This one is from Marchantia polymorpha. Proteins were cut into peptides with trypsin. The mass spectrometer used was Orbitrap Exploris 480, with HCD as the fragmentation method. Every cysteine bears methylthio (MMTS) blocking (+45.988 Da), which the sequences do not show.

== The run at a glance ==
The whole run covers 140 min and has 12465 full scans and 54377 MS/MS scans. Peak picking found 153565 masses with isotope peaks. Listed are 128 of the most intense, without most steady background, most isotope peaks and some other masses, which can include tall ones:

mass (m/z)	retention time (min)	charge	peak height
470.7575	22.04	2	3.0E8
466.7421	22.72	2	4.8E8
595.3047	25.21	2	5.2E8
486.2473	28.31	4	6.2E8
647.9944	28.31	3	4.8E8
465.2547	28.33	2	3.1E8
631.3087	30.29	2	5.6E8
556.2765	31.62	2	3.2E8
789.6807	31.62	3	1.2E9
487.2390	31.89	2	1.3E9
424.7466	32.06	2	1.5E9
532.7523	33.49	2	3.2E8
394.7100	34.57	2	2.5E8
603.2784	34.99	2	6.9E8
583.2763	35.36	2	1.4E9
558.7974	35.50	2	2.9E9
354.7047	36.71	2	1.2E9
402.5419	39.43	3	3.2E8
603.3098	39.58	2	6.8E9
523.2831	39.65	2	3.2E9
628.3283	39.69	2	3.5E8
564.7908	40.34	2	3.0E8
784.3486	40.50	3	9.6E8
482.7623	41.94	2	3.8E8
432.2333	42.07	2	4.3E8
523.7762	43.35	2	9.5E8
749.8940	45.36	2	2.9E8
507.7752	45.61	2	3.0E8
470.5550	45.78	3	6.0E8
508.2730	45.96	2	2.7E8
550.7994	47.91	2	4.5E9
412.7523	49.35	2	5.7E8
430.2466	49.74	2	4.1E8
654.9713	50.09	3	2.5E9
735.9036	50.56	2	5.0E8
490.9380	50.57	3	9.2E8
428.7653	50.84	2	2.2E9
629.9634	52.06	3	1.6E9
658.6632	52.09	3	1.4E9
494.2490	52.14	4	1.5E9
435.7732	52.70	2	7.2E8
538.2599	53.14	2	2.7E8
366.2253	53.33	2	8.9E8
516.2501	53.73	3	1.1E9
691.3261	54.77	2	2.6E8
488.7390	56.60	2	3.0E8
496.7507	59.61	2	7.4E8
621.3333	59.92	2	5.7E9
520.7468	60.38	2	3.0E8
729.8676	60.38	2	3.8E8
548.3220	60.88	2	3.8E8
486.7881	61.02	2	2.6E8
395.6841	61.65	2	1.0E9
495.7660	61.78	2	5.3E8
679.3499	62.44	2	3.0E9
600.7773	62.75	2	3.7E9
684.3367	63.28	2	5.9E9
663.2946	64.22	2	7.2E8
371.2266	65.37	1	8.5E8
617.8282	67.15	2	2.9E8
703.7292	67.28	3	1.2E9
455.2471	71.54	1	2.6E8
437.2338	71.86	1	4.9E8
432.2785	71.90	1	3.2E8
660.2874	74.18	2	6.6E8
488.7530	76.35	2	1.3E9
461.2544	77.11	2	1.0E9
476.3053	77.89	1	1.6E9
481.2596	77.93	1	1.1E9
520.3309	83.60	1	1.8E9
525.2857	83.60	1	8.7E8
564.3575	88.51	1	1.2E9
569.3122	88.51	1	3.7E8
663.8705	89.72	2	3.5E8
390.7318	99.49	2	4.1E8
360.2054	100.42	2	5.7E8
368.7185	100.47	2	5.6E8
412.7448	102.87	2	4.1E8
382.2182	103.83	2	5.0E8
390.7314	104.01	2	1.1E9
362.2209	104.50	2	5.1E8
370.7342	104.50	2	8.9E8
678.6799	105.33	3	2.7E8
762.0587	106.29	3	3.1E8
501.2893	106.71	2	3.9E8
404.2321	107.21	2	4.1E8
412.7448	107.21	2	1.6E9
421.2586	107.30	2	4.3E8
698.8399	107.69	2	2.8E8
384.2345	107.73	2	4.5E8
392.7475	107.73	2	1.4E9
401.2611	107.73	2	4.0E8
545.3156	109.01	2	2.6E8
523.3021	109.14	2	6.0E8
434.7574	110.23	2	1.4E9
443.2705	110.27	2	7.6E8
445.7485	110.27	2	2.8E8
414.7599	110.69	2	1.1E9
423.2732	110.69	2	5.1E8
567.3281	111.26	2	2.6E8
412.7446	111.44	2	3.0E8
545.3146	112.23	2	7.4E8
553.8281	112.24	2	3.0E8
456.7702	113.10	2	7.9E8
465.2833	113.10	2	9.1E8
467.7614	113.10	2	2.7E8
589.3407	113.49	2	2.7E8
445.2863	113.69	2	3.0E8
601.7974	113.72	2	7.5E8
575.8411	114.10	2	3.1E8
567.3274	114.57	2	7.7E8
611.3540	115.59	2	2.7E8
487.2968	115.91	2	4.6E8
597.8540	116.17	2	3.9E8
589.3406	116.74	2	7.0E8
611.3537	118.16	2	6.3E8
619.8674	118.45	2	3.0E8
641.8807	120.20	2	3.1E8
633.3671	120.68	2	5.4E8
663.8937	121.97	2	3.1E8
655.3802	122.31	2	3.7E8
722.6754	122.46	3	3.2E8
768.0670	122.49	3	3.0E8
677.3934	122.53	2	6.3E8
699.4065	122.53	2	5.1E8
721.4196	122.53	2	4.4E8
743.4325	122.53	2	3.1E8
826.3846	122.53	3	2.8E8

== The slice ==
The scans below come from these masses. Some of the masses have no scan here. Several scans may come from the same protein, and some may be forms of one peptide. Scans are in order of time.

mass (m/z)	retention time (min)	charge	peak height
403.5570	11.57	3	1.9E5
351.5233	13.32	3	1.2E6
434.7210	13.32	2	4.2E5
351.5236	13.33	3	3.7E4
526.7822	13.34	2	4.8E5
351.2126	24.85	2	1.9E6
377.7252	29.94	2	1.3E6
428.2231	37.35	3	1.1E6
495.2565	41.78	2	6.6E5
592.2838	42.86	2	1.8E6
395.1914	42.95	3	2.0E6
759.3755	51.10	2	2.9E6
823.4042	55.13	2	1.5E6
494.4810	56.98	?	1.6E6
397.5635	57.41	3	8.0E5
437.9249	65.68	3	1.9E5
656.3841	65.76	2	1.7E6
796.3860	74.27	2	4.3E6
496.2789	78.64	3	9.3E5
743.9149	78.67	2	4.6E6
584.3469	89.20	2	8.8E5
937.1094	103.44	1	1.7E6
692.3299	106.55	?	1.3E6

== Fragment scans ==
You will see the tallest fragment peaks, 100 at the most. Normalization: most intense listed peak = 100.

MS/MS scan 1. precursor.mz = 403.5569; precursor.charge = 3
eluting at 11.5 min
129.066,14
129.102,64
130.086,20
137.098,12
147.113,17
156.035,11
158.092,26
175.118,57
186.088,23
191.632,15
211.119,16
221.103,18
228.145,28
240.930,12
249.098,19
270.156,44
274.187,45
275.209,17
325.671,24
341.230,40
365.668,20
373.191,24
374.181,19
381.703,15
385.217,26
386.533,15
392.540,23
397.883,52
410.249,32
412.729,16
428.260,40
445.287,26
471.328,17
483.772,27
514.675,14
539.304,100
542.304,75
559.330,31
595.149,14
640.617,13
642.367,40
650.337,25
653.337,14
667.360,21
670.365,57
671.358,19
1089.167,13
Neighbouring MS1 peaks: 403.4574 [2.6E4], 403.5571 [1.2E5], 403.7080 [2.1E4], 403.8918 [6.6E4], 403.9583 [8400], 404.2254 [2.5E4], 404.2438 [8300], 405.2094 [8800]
Assignments: y1 175.118 | y2 274.187 | y4 539.304 | y4^2+ 270.156 | y5 667.360 | b2 228.145 | b3 341.230 | b4 428.260 | b5 542.304 | b6 670.365 | y1-NH3 158.092 | y3-NH3 385.217 | y5-NH3 650.337 | y5-NH3^2+ 325.671 | b2-NH3 211.119 | b4-H2O 410.249 | b6-NH3 653.337 | a6 642.367 | precursor-NH3^3+ 397.883
Best match: RALSNQHQVR [near certain, 99%]

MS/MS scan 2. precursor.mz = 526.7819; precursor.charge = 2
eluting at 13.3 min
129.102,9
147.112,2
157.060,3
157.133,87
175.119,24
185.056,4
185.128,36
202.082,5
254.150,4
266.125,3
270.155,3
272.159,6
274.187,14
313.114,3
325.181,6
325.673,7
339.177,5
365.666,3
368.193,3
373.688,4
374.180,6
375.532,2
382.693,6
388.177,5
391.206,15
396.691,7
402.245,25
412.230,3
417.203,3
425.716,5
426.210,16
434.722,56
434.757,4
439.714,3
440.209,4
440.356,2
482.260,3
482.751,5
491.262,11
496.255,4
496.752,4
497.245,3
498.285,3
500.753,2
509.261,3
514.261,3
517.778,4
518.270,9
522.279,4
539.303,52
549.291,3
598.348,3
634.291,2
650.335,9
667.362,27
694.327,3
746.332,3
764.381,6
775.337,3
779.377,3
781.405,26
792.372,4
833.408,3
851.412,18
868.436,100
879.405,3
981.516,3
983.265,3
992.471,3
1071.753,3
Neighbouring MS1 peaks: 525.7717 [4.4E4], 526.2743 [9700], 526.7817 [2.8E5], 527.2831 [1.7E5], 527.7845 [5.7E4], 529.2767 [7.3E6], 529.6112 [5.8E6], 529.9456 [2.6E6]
Relative to scan 1, the neutral mass is about 156.10 Da lighter. Shared peaks include that scan's y1, y2, y4, y4^2+ and y5. Moved by the same mass: scan 1's b3 to 185.128 (b2 here), b4 to 272.159 (b3 here), b6 to 514.261 (b5 here).
Assignments: y1 175.119 | y2 274.187 | y3 402.245 | y4 539.303 | y4^2+ 270.155 | y5 667.362 | y6 781.405 | y6^2+ 391.206 | y7 868.436 | y7^2+ 434.722 | y8 981.516 | y8^2+ 491.262 | b2 185.128 | b3 272.159 | b5 514.261 | b7 779.377 | y4-NH3 522.279 | y5-NH3 650.335 | y5-NH3^2+ 325.673 | y6-NH3 764.381 | y6-NH3^2+ 382.693 | y7-NH3 851.412 | y7-H2O^2+ 425.716 | y7-NH3^2+ 426.210 | y8-H2O^2+ 482.260 | y8-NH3^2+ 482.751 | b3-H2O 254.150 | b4-H2O 368.193 | b5-H2O 496.255 | b6-NH3 634.291 | a2 157.133 | precursor-H2O^2+ 517.778 | precursor-NH3^2+ 518.270 | SN internal 202.082 | QH internal 266.125
Best match: ALSNQHQVR [near certain, 99%]

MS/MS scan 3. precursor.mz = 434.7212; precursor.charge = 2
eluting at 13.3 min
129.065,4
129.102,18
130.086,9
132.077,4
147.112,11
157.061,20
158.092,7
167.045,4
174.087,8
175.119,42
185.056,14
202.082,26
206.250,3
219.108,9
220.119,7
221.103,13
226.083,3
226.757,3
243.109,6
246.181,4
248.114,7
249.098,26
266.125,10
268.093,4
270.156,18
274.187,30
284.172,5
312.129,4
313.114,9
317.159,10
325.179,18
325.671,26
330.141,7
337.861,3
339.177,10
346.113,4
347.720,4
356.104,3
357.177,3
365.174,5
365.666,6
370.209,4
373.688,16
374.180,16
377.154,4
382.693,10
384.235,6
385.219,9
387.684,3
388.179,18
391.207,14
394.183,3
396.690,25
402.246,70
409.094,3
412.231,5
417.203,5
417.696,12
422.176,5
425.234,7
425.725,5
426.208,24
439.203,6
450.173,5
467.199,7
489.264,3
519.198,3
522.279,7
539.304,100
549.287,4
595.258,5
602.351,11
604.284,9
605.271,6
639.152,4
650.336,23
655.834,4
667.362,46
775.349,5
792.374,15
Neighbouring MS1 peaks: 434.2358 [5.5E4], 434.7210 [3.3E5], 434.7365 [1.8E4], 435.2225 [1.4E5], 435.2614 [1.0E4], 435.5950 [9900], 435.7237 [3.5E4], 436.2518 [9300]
Compared with scan 2, the neutral mass is about 184.12 Da lighter. The two peak together, so the shorter may have broken off the longer in the ion source. Recurring here: that scan's y1, y2, y3, y4, y4^2+, y5 and y6^2+. Moved by the same mass: that scan's b5 to 330.141 (b3 here), b7 to 595.258 (b5 here).
Assignments: y1 175.119 | y2 274.187 | y3 402.246 | y4 539.304 | y4^2+ 270.156 | y5 667.362 | y6^2+ 391.207 | b2 202.082 | b3 330.141 | b4 467.199 | b5 595.258 | y1-NH3 158.092 | y3-H2O 384.235 | y3-NH3 385.219 | y4-NH3 522.279 | y5-NH3 650.336 | y5-NH3^2+ 325.671 | y6-NH3^2+ 382.693 | b2-NH3 185.056 | b3-H2O 312.129 | b3-NH3 313.114 | b4-NH3 450.173 | a2 174.087 | a4 439.203 | precursor-NH3^2+ 426.208 | NQ internal 243.109 | QH internal 266.125 | QHQ internal 394.183
Best match: SNQHQVR [near certain, 99%]

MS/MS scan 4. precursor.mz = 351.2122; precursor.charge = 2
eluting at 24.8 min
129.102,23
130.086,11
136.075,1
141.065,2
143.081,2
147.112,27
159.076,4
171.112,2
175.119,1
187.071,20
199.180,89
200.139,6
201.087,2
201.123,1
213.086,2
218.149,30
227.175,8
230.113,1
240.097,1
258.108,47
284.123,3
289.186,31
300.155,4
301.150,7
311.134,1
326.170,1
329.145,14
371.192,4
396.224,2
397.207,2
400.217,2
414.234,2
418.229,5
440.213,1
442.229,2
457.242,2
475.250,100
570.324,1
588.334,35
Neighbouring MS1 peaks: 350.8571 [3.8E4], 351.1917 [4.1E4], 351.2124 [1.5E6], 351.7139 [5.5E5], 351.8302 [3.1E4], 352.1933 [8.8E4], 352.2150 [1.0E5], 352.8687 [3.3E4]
Assignments: y1 147.112 | y2 218.149 | y3 289.186 | y4 418.229 | y5 475.250 | y6 588.334 | b2 227.175 | y1-H2O 129.102 | y1-NH3 130.086 | y2-H2O 200.139 | y2-NH3 201.123 | y4-H2O 400.217 | y5-H2O 457.242 | y6-H2O 570.324 | a2 199.180 | AA internal 143.081 | GE-CO internal 159.076 | IG internal 171.112 | GE internal 187.071 | EA internal 201.087 | GEA-H2O internal 240.097 | GEA internal 258.108 | IGE internal 300.155 | GEAA internal 329.145 | IGEA internal 371.192
Best match: LIGEAAK [near certain, 99%]

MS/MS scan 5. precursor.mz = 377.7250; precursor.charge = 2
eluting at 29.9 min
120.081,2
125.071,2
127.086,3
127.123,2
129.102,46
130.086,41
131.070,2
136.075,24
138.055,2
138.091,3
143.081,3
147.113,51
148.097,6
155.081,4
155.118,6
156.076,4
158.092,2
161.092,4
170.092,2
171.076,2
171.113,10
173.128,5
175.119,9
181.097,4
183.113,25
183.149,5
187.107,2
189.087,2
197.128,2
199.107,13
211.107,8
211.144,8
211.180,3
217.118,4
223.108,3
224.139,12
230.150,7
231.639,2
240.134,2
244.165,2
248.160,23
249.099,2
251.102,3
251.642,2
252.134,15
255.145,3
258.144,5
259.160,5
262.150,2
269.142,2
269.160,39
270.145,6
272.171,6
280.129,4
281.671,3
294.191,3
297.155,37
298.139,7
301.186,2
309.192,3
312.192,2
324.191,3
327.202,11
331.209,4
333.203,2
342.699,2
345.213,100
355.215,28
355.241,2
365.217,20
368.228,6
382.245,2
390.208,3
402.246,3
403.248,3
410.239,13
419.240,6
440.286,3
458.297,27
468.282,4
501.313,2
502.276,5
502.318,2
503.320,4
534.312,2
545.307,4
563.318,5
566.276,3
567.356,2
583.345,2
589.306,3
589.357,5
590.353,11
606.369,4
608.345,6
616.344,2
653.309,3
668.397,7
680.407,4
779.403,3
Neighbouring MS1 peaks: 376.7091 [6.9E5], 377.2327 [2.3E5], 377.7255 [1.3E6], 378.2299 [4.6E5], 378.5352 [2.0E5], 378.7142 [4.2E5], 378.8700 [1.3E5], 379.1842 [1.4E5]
Assignments: y1 147.113 | y2 248.160 | y3 345.213 | y4 458.297 | b3 297.155 | b4 410.239 | b6 608.345 | y1-H2O 129.102 | y1-NH3 130.086 | y2-H2O 230.150 | y3-H2O 327.202 | y4-H2O 440.286 | y6-NH3^2+ 312.192 | b3-NH3 280.129 | a2 170.092 | a3 269.160 | a4 382.245 | T[Dehydrated]V-CO internal 155.118 | PT-CO internal 171.113 | PT-H2O internal 181.097 | T[Dehydrated]V internal 183.113 | IP-CO internal 183.149 | PT internal 199.107 | IP internal 211.144
Best match: NT[Dehydrated]VIPTK [likely, 80%]

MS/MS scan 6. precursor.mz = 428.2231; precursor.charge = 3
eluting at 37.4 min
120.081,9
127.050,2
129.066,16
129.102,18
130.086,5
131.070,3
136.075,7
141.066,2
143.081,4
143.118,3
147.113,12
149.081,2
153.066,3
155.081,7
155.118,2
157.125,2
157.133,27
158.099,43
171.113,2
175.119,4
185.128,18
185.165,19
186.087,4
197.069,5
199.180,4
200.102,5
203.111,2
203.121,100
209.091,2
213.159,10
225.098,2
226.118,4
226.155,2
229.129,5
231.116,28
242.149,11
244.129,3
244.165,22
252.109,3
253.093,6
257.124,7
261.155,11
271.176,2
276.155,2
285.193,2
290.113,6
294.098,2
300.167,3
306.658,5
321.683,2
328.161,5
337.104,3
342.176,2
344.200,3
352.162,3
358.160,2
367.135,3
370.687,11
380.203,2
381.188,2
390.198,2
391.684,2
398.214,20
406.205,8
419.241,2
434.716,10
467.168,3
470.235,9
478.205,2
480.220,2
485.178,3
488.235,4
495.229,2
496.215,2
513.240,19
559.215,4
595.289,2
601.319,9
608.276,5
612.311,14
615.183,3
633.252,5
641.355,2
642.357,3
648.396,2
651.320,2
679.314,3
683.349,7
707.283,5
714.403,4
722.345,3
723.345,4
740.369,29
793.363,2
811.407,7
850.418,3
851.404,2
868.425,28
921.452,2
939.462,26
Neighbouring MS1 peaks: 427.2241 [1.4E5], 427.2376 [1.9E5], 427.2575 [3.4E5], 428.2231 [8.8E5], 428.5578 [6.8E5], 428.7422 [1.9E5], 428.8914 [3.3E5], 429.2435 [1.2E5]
Assignments: y1 147.113 | y2 261.155 | y3 398.214 | y4 513.240 | y4^2+ 257.124 | y5 612.311 | y5^2+ 306.658 | y6 683.349 | y6^2+ 342.176 | y7 740.369 | y7^2+ 370.687 | y8 811.407 | y8^2+ 406.205 | y9 868.425 | y9^2+ 434.716 | y10 939.462 | y10^2+ 470.235 | b2 231.116 | b3 344.200 | y1-H2O 129.102 | y1-NH3 130.086 | y2-NH3 244.129 | y3-H2O 380.203 | y3-NH3 381.188 | y4-H2O 495.229 | y4-NH3 496.215 | y7-NH3 723.345 | y9-H2O 850.418 | y9-NH3 851.404 | y10-H2O 921.452 | a2 203.121 | AG internal 129.066 | AV-CO internal 143.118 | IA-CO internal 157.133 | AV internal 171.113 | IA internal 185.128 | VI-CO internal 185.165 | GAG internal 186.087 | AGA internal 200.102 | VI internal 213.159 | DH-CO internal 225.098 | IAG internal 242.149 | HN internal 252.109 | DH internal 253.093 | VDH internal 352.162 | DHN internal 367.135
Best match: MVIAGAGAVDHNK [near certain, 99%]

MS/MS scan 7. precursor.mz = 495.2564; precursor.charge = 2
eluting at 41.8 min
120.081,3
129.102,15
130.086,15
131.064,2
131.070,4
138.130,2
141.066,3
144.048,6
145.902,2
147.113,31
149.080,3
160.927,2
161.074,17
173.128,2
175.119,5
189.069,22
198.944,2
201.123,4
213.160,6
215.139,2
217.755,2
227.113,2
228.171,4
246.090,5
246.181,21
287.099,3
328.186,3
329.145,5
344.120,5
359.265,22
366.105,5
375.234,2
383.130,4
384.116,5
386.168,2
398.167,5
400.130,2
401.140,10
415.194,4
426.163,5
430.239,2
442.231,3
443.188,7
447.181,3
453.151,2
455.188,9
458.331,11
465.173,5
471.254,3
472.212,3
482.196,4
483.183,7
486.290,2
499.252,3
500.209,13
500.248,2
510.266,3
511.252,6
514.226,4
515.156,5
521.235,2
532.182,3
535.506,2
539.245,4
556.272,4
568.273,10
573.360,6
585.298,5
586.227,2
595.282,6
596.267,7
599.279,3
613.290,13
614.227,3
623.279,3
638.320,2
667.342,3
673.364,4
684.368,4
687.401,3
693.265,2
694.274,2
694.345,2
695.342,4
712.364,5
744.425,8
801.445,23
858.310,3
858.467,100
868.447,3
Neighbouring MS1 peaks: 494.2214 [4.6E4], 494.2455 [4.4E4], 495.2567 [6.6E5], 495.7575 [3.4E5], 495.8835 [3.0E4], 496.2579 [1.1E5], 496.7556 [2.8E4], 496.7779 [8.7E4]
Assignments: y1 147.113 | y2 246.181 | y3 359.265 | y4 458.331 | y5 573.360 | y6 687.401 | y7 744.425 | y8 801.445 | y9 858.467 | b2 189.069 | b3 246.090 | b6 532.182 | y1-H2O 129.102 | y1-NH3 130.086 | y2-H2O 228.171 | b5-NH3 400.130 | b6-NH3 515.156 | b7-NH3 614.227 | a2 161.074 | VL internal 213.160 | GND internal 287.099 | DVL internal 328.186 | NDV internal 329.145 | GGND internal 344.120 | GNDV internal 386.168 | NDVL internal 442.231
Best match: MGGGNDVLVK [near certain, 99%]

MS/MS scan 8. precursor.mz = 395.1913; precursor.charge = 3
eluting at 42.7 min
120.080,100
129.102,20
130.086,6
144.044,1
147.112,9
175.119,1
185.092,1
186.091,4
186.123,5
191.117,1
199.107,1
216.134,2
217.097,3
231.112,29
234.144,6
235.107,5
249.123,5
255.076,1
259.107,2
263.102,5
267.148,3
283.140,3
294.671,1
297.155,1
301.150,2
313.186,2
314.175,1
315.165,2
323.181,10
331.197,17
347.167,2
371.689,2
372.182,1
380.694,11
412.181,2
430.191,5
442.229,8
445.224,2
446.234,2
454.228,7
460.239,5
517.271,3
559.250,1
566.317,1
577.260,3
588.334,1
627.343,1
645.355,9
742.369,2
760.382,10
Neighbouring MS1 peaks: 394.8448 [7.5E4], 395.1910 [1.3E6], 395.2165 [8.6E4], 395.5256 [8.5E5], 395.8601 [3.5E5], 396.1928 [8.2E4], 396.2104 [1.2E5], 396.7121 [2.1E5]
Assignments: y1 147.112 | y2 234.144 | y3 331.197 | y4 460.239 | y5 588.334 | y5^2+ 294.671 | y6 645.355 | y6^2+ 323.181 | y7 760.382 | y7^2+ 380.694 | y8^2+ 454.228 | y1-H2O 129.102 | y1-NH3 130.086 | y2-H2O 216.134 | y3-H2O 313.186 | y4-H2O 442.229 | y6-H2O 627.343 | y7-H2O 742.369 | y7-H2O^2+ 371.689 | y7-NH3^2+ 372.182 | y8-H2O^2+ 445.224 | b2-H2O 259.107 | a2 249.123 | PS internal 185.092 | GK internal 186.123 | FD-CO internal 235.107 | FD internal 263.102 | GKE-H2O internal 297.155 | DGK internal 301.150 | GKE internal 315.165 | DGKE internal 430.191 | imm. F 120.080
Best match: EFFDGKEPSK [near certain, 99%]

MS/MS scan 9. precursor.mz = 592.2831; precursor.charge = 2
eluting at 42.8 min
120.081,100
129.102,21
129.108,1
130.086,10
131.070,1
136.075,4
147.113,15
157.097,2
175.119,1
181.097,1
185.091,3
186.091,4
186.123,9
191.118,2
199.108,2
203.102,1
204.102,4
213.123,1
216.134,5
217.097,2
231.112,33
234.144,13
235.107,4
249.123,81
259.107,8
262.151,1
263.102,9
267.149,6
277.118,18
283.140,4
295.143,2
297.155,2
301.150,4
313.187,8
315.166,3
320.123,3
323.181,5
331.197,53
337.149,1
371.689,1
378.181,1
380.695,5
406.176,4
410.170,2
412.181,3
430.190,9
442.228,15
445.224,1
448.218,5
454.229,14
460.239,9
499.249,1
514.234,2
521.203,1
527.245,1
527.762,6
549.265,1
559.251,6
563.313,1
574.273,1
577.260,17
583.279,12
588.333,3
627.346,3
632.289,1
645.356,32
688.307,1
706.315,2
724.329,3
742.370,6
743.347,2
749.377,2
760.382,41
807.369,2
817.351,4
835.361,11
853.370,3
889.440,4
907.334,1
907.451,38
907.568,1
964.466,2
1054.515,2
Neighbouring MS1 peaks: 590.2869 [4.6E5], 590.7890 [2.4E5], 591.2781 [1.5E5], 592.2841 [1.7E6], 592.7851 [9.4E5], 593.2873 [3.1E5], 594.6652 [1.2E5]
The same neutral mass as scan 8, at another charge and at about the same time. The peaks in common include that scan's y3, y4, y5, y6, y6^2+, y7, y7^2+ and y8^2+.
Assignments: y1 147.113 | y2 234.144 | y3 331.197 | y4 460.239 | y5 588.333 | y6 645.356 | y6^2+ 323.181 | y7 760.382 | y7^2+ 380.695 | y8 907.451 | y8^2+ 454.229 | y9 1054.515 | y9^2+ 527.762 | b2 277.118 | b6 724.329 | b7 853.370 | y1-H2O 129.102 | y1-NH3 130.086 | y2-H2O 216.134 | y3-H2O 313.187 | y4-H2O 442.228 | y6-H2O 627.346 | y7-H2O 742.370 | y7-H2O^2+ 371.689 | y8-H2O 889.440 | y8-H2O^2+ 445.224 | b2-H2O 259.107 | b3-H2O 406.176 | b4-H2O 521.203 | b6-H2O 706.315 | b7-H2O 835.361 | a2 249.123 | precursor-H2O^2+ 583.279 | PS-CO internal 157.097 | PS internal 185.091 | GK internal 186.123 | FD-CO internal 235.107 | FD internal 263.102 | FF-CO internal 267.149 | FF internal 295.143 | GKE-H2O internal 297.155 | DGK internal 301.150 | GKE internal 315.166 | FDG internal 320.123 | FFD internal 410.170 | DGKE internal 430.190 | FDGK internal 448.218 | imm. F 120.081
Best match: EFFDGKEPSK [near certain, 99%]

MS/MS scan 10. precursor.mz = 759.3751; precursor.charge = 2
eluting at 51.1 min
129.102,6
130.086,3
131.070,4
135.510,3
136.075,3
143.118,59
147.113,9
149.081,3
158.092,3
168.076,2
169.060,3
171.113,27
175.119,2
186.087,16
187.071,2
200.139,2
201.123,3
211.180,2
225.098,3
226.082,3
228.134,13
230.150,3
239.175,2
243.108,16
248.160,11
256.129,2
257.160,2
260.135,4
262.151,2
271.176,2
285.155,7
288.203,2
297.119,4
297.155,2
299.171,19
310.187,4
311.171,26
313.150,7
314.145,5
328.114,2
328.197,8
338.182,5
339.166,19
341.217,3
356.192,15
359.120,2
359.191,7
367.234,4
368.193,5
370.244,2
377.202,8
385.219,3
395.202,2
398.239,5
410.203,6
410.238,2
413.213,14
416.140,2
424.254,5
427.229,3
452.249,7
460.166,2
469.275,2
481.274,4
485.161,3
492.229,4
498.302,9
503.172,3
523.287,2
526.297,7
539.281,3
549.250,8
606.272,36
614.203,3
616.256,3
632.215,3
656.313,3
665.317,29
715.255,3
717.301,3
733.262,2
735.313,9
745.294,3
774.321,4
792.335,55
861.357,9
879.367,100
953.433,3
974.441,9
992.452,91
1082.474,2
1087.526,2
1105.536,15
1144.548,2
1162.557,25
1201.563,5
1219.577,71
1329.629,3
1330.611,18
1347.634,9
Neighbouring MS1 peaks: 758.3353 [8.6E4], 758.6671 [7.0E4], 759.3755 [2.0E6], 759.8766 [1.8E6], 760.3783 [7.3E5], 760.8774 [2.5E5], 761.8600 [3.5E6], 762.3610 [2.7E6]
Assignments: y1 147.113 | y2 248.160 | y3 377.202 | y4 492.229 | y5 549.250 | y6 606.272 | y7 735.313 | y8 792.335 | y9 879.367 | y10 992.452 | y11 1105.536 | y12 1162.557 | y13 1219.577 | y14 1347.634 | b2 171.113 | b3 299.171 | b4 356.192 | b5 413.213 | b6 526.297 | y1-H2O 129.102 | y1-NH3 130.086 | y2-H2O 230.150 | y3-H2O 359.191 | y7-H2O 717.301 | y8-H2O 774.321 | y9-H2O 861.357 | y10-H2O 974.441 | y11-H2O 1087.526 | y12-H2O 1144.548 | y13-H2O 1201.563 | y14-H2O 1329.629 | y14-NH3 1330.611 | y14-H2O^2+ 665.317 | b4-H2O 338.182 | b4-NH3 339.166 | b5-H2O 395.202 | a2 143.118 | a3 271.176 | a4 328.197 | a5 385.219 | a6 498.302 | QG-CO internal 158.092 | GE-H2O internal 169.060 | QG internal 186.087 | GE internal 187.071 | VQ-CO internal 200.139 | LS internal 201.123 | VQ internal 228.134 | QGG internal 243.108 | VQG internal 285.155 | GGIL internal 341.217 | EGGD internal 359.120
Best match: AVQGGILSGEGGDETK [near certain, 99%]

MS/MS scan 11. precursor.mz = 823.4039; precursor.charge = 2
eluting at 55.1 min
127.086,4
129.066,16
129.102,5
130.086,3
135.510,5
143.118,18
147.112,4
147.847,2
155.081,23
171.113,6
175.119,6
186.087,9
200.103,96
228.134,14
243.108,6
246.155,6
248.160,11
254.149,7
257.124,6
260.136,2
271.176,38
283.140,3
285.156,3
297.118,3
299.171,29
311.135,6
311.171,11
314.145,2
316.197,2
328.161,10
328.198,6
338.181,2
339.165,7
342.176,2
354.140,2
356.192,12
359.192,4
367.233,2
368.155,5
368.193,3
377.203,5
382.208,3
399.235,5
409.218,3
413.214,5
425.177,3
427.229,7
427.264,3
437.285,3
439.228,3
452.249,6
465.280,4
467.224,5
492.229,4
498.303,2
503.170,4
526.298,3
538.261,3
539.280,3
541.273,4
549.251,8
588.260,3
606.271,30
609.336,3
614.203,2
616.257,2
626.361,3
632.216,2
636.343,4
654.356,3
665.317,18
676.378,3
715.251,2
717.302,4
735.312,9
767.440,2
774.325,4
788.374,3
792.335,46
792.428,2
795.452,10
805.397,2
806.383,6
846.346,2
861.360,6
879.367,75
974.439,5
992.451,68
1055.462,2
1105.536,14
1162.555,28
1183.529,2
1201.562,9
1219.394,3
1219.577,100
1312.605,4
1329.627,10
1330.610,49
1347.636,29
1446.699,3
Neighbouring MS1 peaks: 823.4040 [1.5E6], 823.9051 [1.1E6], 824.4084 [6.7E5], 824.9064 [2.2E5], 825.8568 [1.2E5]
Against scan 10, the neutral mass is about 128.06 Da heavier. Shared peaks include that scan's y7, y8, y9, y10, y11, y12, y13 and y14. Moved by the same mass: that scan's b2 to 299.171 (b4 here), b3 to 427.229 (b5 here), b5 to 541.273 (b7 here), b6 to 654.356 (b8 here).
Assignments: y1 147.112 | y2 248.160 | y3 377.203 | y4 492.229 | y5 549.251 | y6 606.271 | y7 735.312 | y8 792.335 | y9 879.367 | y10 992.451 | y11 1105.536 | y12 1162.555 | y13 1219.577 | y14 1347.636 | y15 1446.699 | b2 129.066 | b3 200.103 | b4 299.171 | b5 427.229 | b7 541.273 | b8 654.356 | b9 767.440 | y1-H2O 129.102 | y1-NH3 130.086 | y3-H2O 359.192 | y6-H2O 588.260 | y7-H2O 717.302 | y8-H2O 774.325 | y9-H2O 861.360 | y10-H2O 974.439 | y13-H2O 1201.562 | y14-H2O 1329.627 | y14-NH3 1330.610 | y14-H2O^2+ 665.317 | b5-H2O 409.218 | b6-NH3 467.224 | b8-H2O 636.343 | a4 271.176 | a5 399.235 | a8 626.361 | AV-CO internal 143.118 | AV internal 171.113 | QG internal 186.087 | VQ internal 228.134 | QGG internal 243.108 | VQG internal 285.156 | VQGG internal 342.176 | AVQG internal 356.192
Best match: GAAVQGGILSGEGGDETK [near certain, 99%]

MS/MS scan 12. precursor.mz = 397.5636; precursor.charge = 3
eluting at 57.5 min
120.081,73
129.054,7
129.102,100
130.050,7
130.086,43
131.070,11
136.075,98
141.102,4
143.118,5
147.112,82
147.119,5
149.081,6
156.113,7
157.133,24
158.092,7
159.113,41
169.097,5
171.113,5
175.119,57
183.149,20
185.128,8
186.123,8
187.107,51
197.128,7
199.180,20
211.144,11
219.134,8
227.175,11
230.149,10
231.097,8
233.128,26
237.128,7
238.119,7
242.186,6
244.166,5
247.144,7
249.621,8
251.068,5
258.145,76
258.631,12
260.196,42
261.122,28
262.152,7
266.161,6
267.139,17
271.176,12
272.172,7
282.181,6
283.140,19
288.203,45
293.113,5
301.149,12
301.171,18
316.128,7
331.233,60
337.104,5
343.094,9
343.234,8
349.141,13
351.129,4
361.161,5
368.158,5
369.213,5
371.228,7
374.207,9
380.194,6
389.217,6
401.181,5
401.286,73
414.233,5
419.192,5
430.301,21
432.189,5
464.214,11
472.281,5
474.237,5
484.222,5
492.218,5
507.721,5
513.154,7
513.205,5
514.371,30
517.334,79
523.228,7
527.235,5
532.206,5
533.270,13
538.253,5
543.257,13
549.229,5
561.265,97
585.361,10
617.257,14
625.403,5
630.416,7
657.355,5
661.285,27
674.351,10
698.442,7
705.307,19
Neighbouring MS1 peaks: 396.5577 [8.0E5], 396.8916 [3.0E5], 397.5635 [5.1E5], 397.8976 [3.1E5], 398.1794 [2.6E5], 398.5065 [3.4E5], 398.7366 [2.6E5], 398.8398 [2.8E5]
Assignments: y1 147.112 | y2 260.196 | y3 331.233 | y4 430.301 | y5 517.334 | y6 630.416 | b3 301.149 | b5 561.265 | b6 674.351 | y1-H2O 129.102 | y1-NH3 130.086 | y2-H2O 242.186 | b3-H2O 283.140 | b4-H2O 380.194 | b5-H2O 543.257 | a5 533.270 | SVA internal 258.145 | ISVA internal 371.228 | PYI internal 374.207 | KPY internal 389.217 | imm. Y 136.075
Best match: DGKPYISVAIK [near certain, 99%]

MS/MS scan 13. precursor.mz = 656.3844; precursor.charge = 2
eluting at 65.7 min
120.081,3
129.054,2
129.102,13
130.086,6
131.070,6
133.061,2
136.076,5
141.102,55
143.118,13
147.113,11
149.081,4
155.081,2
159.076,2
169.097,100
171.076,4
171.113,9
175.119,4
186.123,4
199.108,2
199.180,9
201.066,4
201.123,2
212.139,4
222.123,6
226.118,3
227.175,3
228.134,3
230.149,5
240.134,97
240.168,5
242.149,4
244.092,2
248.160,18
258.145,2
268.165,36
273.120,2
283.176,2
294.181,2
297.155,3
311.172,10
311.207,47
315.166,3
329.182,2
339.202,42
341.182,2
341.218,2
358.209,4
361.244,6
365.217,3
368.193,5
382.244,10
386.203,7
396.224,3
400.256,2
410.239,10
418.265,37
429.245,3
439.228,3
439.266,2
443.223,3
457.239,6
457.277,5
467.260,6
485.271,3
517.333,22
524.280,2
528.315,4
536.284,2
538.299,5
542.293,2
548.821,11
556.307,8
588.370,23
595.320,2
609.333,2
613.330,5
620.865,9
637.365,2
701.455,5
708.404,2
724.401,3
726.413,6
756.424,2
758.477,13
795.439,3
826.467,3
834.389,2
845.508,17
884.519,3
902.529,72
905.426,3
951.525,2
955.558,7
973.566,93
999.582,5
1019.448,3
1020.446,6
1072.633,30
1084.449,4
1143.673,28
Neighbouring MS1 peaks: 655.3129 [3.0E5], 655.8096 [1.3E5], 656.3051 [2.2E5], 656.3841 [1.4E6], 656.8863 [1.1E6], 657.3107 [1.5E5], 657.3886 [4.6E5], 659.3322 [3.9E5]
Assignments: y1 147.113 | y2 248.160 | y3 361.244 | y4 418.265 | y5 517.333 | y6 588.370 | y7 701.455 | y8 758.477 | y9 845.508 | y10 902.529 | y11 973.566 | y12 1072.633 | y13 1143.673 | y14^2+ 620.865 | b2 169.097 | b3 240.134 | b4 339.202 | b5 410.239 | b6 467.260 | b9 724.401 | b10 795.439 | b12 951.525 | y1-H2O 129.102 | y1-NH3 130.086 | y2-H2O 230.149 | y4-H2O 400.256 | y10-H2O 884.519 | y11-H2O 955.558 | b3-H2O 222.123 | b7-H2O 536.284 | a2 141.102 | a3 212.139 | a4 311.207 | a5 382.244 | a6 439.266 | AV-CO internal 143.118 | AV internal 171.113 | VAG internal 228.134 | AVA internal 242.149 | SGI internal 258.145 | PAV internal 268.165 | AGSG internal 273.120 | VAGS internal 315.166 | SGIA internal 329.182 | GIAV internal 341.218 | PAVAG internal 396.224
Best match: APAVAGSGIAVGLTK [near certain, 99%]

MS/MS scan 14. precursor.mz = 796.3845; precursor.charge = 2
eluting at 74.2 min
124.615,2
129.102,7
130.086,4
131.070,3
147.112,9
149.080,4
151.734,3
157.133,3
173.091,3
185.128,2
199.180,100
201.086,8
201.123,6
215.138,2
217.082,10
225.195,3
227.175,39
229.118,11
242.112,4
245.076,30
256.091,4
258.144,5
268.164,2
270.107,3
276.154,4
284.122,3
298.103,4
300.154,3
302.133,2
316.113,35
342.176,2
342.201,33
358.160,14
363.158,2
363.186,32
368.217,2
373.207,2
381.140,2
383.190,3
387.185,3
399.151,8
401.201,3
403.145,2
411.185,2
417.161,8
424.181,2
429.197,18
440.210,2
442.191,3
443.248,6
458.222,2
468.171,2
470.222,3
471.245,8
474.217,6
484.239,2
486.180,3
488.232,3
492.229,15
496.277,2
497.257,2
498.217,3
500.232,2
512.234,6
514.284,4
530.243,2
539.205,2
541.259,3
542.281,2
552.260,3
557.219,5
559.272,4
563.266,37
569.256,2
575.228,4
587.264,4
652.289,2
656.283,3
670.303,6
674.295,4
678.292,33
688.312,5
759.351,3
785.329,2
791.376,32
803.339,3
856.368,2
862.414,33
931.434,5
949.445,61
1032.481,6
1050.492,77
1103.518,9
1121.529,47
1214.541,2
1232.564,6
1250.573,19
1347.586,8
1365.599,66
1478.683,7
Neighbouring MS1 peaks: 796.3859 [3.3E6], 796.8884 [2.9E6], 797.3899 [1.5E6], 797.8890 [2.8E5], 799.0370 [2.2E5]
Assignments: nothing assigned
Best match: unidentified

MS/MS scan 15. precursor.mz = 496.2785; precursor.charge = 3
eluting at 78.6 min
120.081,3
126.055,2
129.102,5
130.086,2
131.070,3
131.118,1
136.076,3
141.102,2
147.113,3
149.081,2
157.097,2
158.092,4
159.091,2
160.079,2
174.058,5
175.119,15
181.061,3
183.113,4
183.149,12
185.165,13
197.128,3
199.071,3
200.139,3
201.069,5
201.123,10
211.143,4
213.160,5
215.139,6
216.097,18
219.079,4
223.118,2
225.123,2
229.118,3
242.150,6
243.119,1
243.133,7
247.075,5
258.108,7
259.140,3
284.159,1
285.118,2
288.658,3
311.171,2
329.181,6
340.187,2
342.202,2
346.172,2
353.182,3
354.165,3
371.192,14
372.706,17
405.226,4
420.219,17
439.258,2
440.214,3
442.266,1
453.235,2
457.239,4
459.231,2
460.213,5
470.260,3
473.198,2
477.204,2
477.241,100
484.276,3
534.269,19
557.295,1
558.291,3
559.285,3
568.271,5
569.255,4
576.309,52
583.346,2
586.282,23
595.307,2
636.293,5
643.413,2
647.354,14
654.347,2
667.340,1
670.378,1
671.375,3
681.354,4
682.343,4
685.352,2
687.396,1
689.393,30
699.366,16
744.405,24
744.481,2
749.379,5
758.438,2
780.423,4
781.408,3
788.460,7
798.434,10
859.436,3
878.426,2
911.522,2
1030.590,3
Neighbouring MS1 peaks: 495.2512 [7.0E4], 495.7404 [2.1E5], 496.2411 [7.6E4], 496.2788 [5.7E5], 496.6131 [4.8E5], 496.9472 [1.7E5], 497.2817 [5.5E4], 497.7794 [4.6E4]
Assignments: y1 175.119 | y4 420.219 | y5 477.241 | y6 576.309 | y6^2+ 288.658 | y7 689.393 | y8 788.460 | y10 1030.590 | b2 216.097 | b3 329.181 | b4 457.239 | b5 586.282 | b6 699.366 | b7 798.434 | b8 911.522 | y1-NH3 158.092 | y2-NH3 259.140 | y3-NH3 346.172 | y5-H2O 459.231 | y5-NH3 460.213 | y6-NH3 559.285 | b2-NH3 199.071 | b3-H2O 311.171 | b4-NH3 440.214 | b5-H2O 568.271 | b5-NH3 569.255 | b6-H2O 681.354 | b6-NH3 682.343 | b7-H2O 780.423 | b7-NH3 781.408 | a6 671.375 | VG-CO internal 129.102 | VG internal 157.097 | IV-CO internal 185.165 | IV internal 213.160 | EI-CO internal 215.139 | EI-H2O internal 225.123 | QI internal 242.150 | EI internal 243.133 | QE internal 258.108 | EIV internal 342.202 | IQE-H2O internal 353.182 | IQE internal 371.192 | QEIV internal 470.260 | IQEI internal 484.276
Best match: SQIQEIVLVGGSTR [near certain, 99%]

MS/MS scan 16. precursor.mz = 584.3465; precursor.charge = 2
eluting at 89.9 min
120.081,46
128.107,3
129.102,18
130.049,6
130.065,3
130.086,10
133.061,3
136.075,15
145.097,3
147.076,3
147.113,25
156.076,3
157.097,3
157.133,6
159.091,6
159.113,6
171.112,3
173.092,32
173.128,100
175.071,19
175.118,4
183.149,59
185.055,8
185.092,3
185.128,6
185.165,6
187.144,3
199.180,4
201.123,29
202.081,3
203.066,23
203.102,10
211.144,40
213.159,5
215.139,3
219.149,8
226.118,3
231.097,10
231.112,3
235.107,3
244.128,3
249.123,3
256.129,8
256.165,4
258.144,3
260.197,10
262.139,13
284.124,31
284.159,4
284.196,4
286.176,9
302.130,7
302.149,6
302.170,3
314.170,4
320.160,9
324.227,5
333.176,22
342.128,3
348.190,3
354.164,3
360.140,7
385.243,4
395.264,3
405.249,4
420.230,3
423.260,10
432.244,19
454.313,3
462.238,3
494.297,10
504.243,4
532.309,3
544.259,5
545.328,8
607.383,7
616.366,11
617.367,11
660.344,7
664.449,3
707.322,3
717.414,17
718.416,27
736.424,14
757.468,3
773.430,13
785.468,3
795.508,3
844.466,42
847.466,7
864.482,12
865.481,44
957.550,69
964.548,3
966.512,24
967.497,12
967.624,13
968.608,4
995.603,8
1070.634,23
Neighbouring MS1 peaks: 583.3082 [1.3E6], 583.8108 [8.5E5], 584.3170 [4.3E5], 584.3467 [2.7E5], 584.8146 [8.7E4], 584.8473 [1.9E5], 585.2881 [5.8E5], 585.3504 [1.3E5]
Assignments: nothing assigned
Best match: no reliable match
Seems to contain ions of: DSVFTAIVADK, 2+, precursor 583.31. Ions: y1 147.113 | b2 203.066 | y2 262.139 | y3 333.176 | y4 432.244 | y5 545.328 | y6 616.366 | y7 717.414 | y8 864.482

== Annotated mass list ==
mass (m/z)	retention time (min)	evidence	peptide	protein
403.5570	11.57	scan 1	RALSNQHQVR	Uncharacterized protein (A0A176VZV9)
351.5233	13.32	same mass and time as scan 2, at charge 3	ALSNQHQVR	Uncharacterized protein (A0A176VZV9)
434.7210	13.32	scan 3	SNQHQVR	Uncharacterized protein (A0A176VZV9)
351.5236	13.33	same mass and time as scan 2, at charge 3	ALSNQHQVR	Uncharacterized protein (A0A176VZV9)
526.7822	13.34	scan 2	ALSNQHQVR	Uncharacterized protein (A0A176VZV9)
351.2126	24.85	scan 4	LIGEAAK	Uncharacterized protein (A0A176VZV9)
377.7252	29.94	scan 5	NT[Dehydrated]VIPTK (uncertain)	Uncharacterized protein (A0A176VZV9), if the peptide is right
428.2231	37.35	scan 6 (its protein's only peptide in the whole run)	MVIAGAGAVDHNK	mitochondrial processing peptidase (A0A176VI01) (rests on one peptide)
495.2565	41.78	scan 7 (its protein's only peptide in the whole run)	MGGGNDVLVK	Uncharacterized protein (A0AAF6BS44) (rests on one peptide)
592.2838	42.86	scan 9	EFFDGKEPSK	Uncharacterized protein (A0A176VZV9)
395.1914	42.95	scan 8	EFFDGKEPSK	Uncharacterized protein (A0A176VZV9)
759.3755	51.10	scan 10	AVQGGILSGEGGDETK	Uncharacterized protein (A0A176VZV9)
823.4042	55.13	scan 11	GAAVQGGILSGEGGDETK	Uncharacterized protein (A0A176VZV9)
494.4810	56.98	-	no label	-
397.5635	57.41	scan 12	DGKPYISVAIK	Uncharacterized protein (A0A176VZV9)
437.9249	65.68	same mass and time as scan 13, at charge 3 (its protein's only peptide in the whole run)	APAVAGSGIAVGLTK	60S ribosomal protein L36 (A0A176VE10) (rests on one peptide)
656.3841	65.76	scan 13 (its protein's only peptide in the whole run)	APAVAGSGIAVGLTK	60S ribosomal protein L36 (A0A176VE10) (rests on one peptide)
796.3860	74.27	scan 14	no label	-
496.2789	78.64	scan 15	SQIQEIVLVGGSTR	Uncharacterized protein (A0A176VZV9)
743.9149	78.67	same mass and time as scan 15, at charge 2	SQIQEIVLVGGSTR	Uncharacterized protein (A0A176VZV9)
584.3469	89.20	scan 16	no label	-
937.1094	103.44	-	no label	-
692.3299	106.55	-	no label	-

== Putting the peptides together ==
- Scans 1, 2, 3, 4, 8, 9, 10, 11, 12 and 15: 9 peptides of Uncharacterized protein (AXG93_4324s1140, A0A176VZV9). These scans cover residues 76-82, 124-134, 298-307, 355-368, 378-387 and 398-415 of its 659 residues. Scan 5 may belong here too.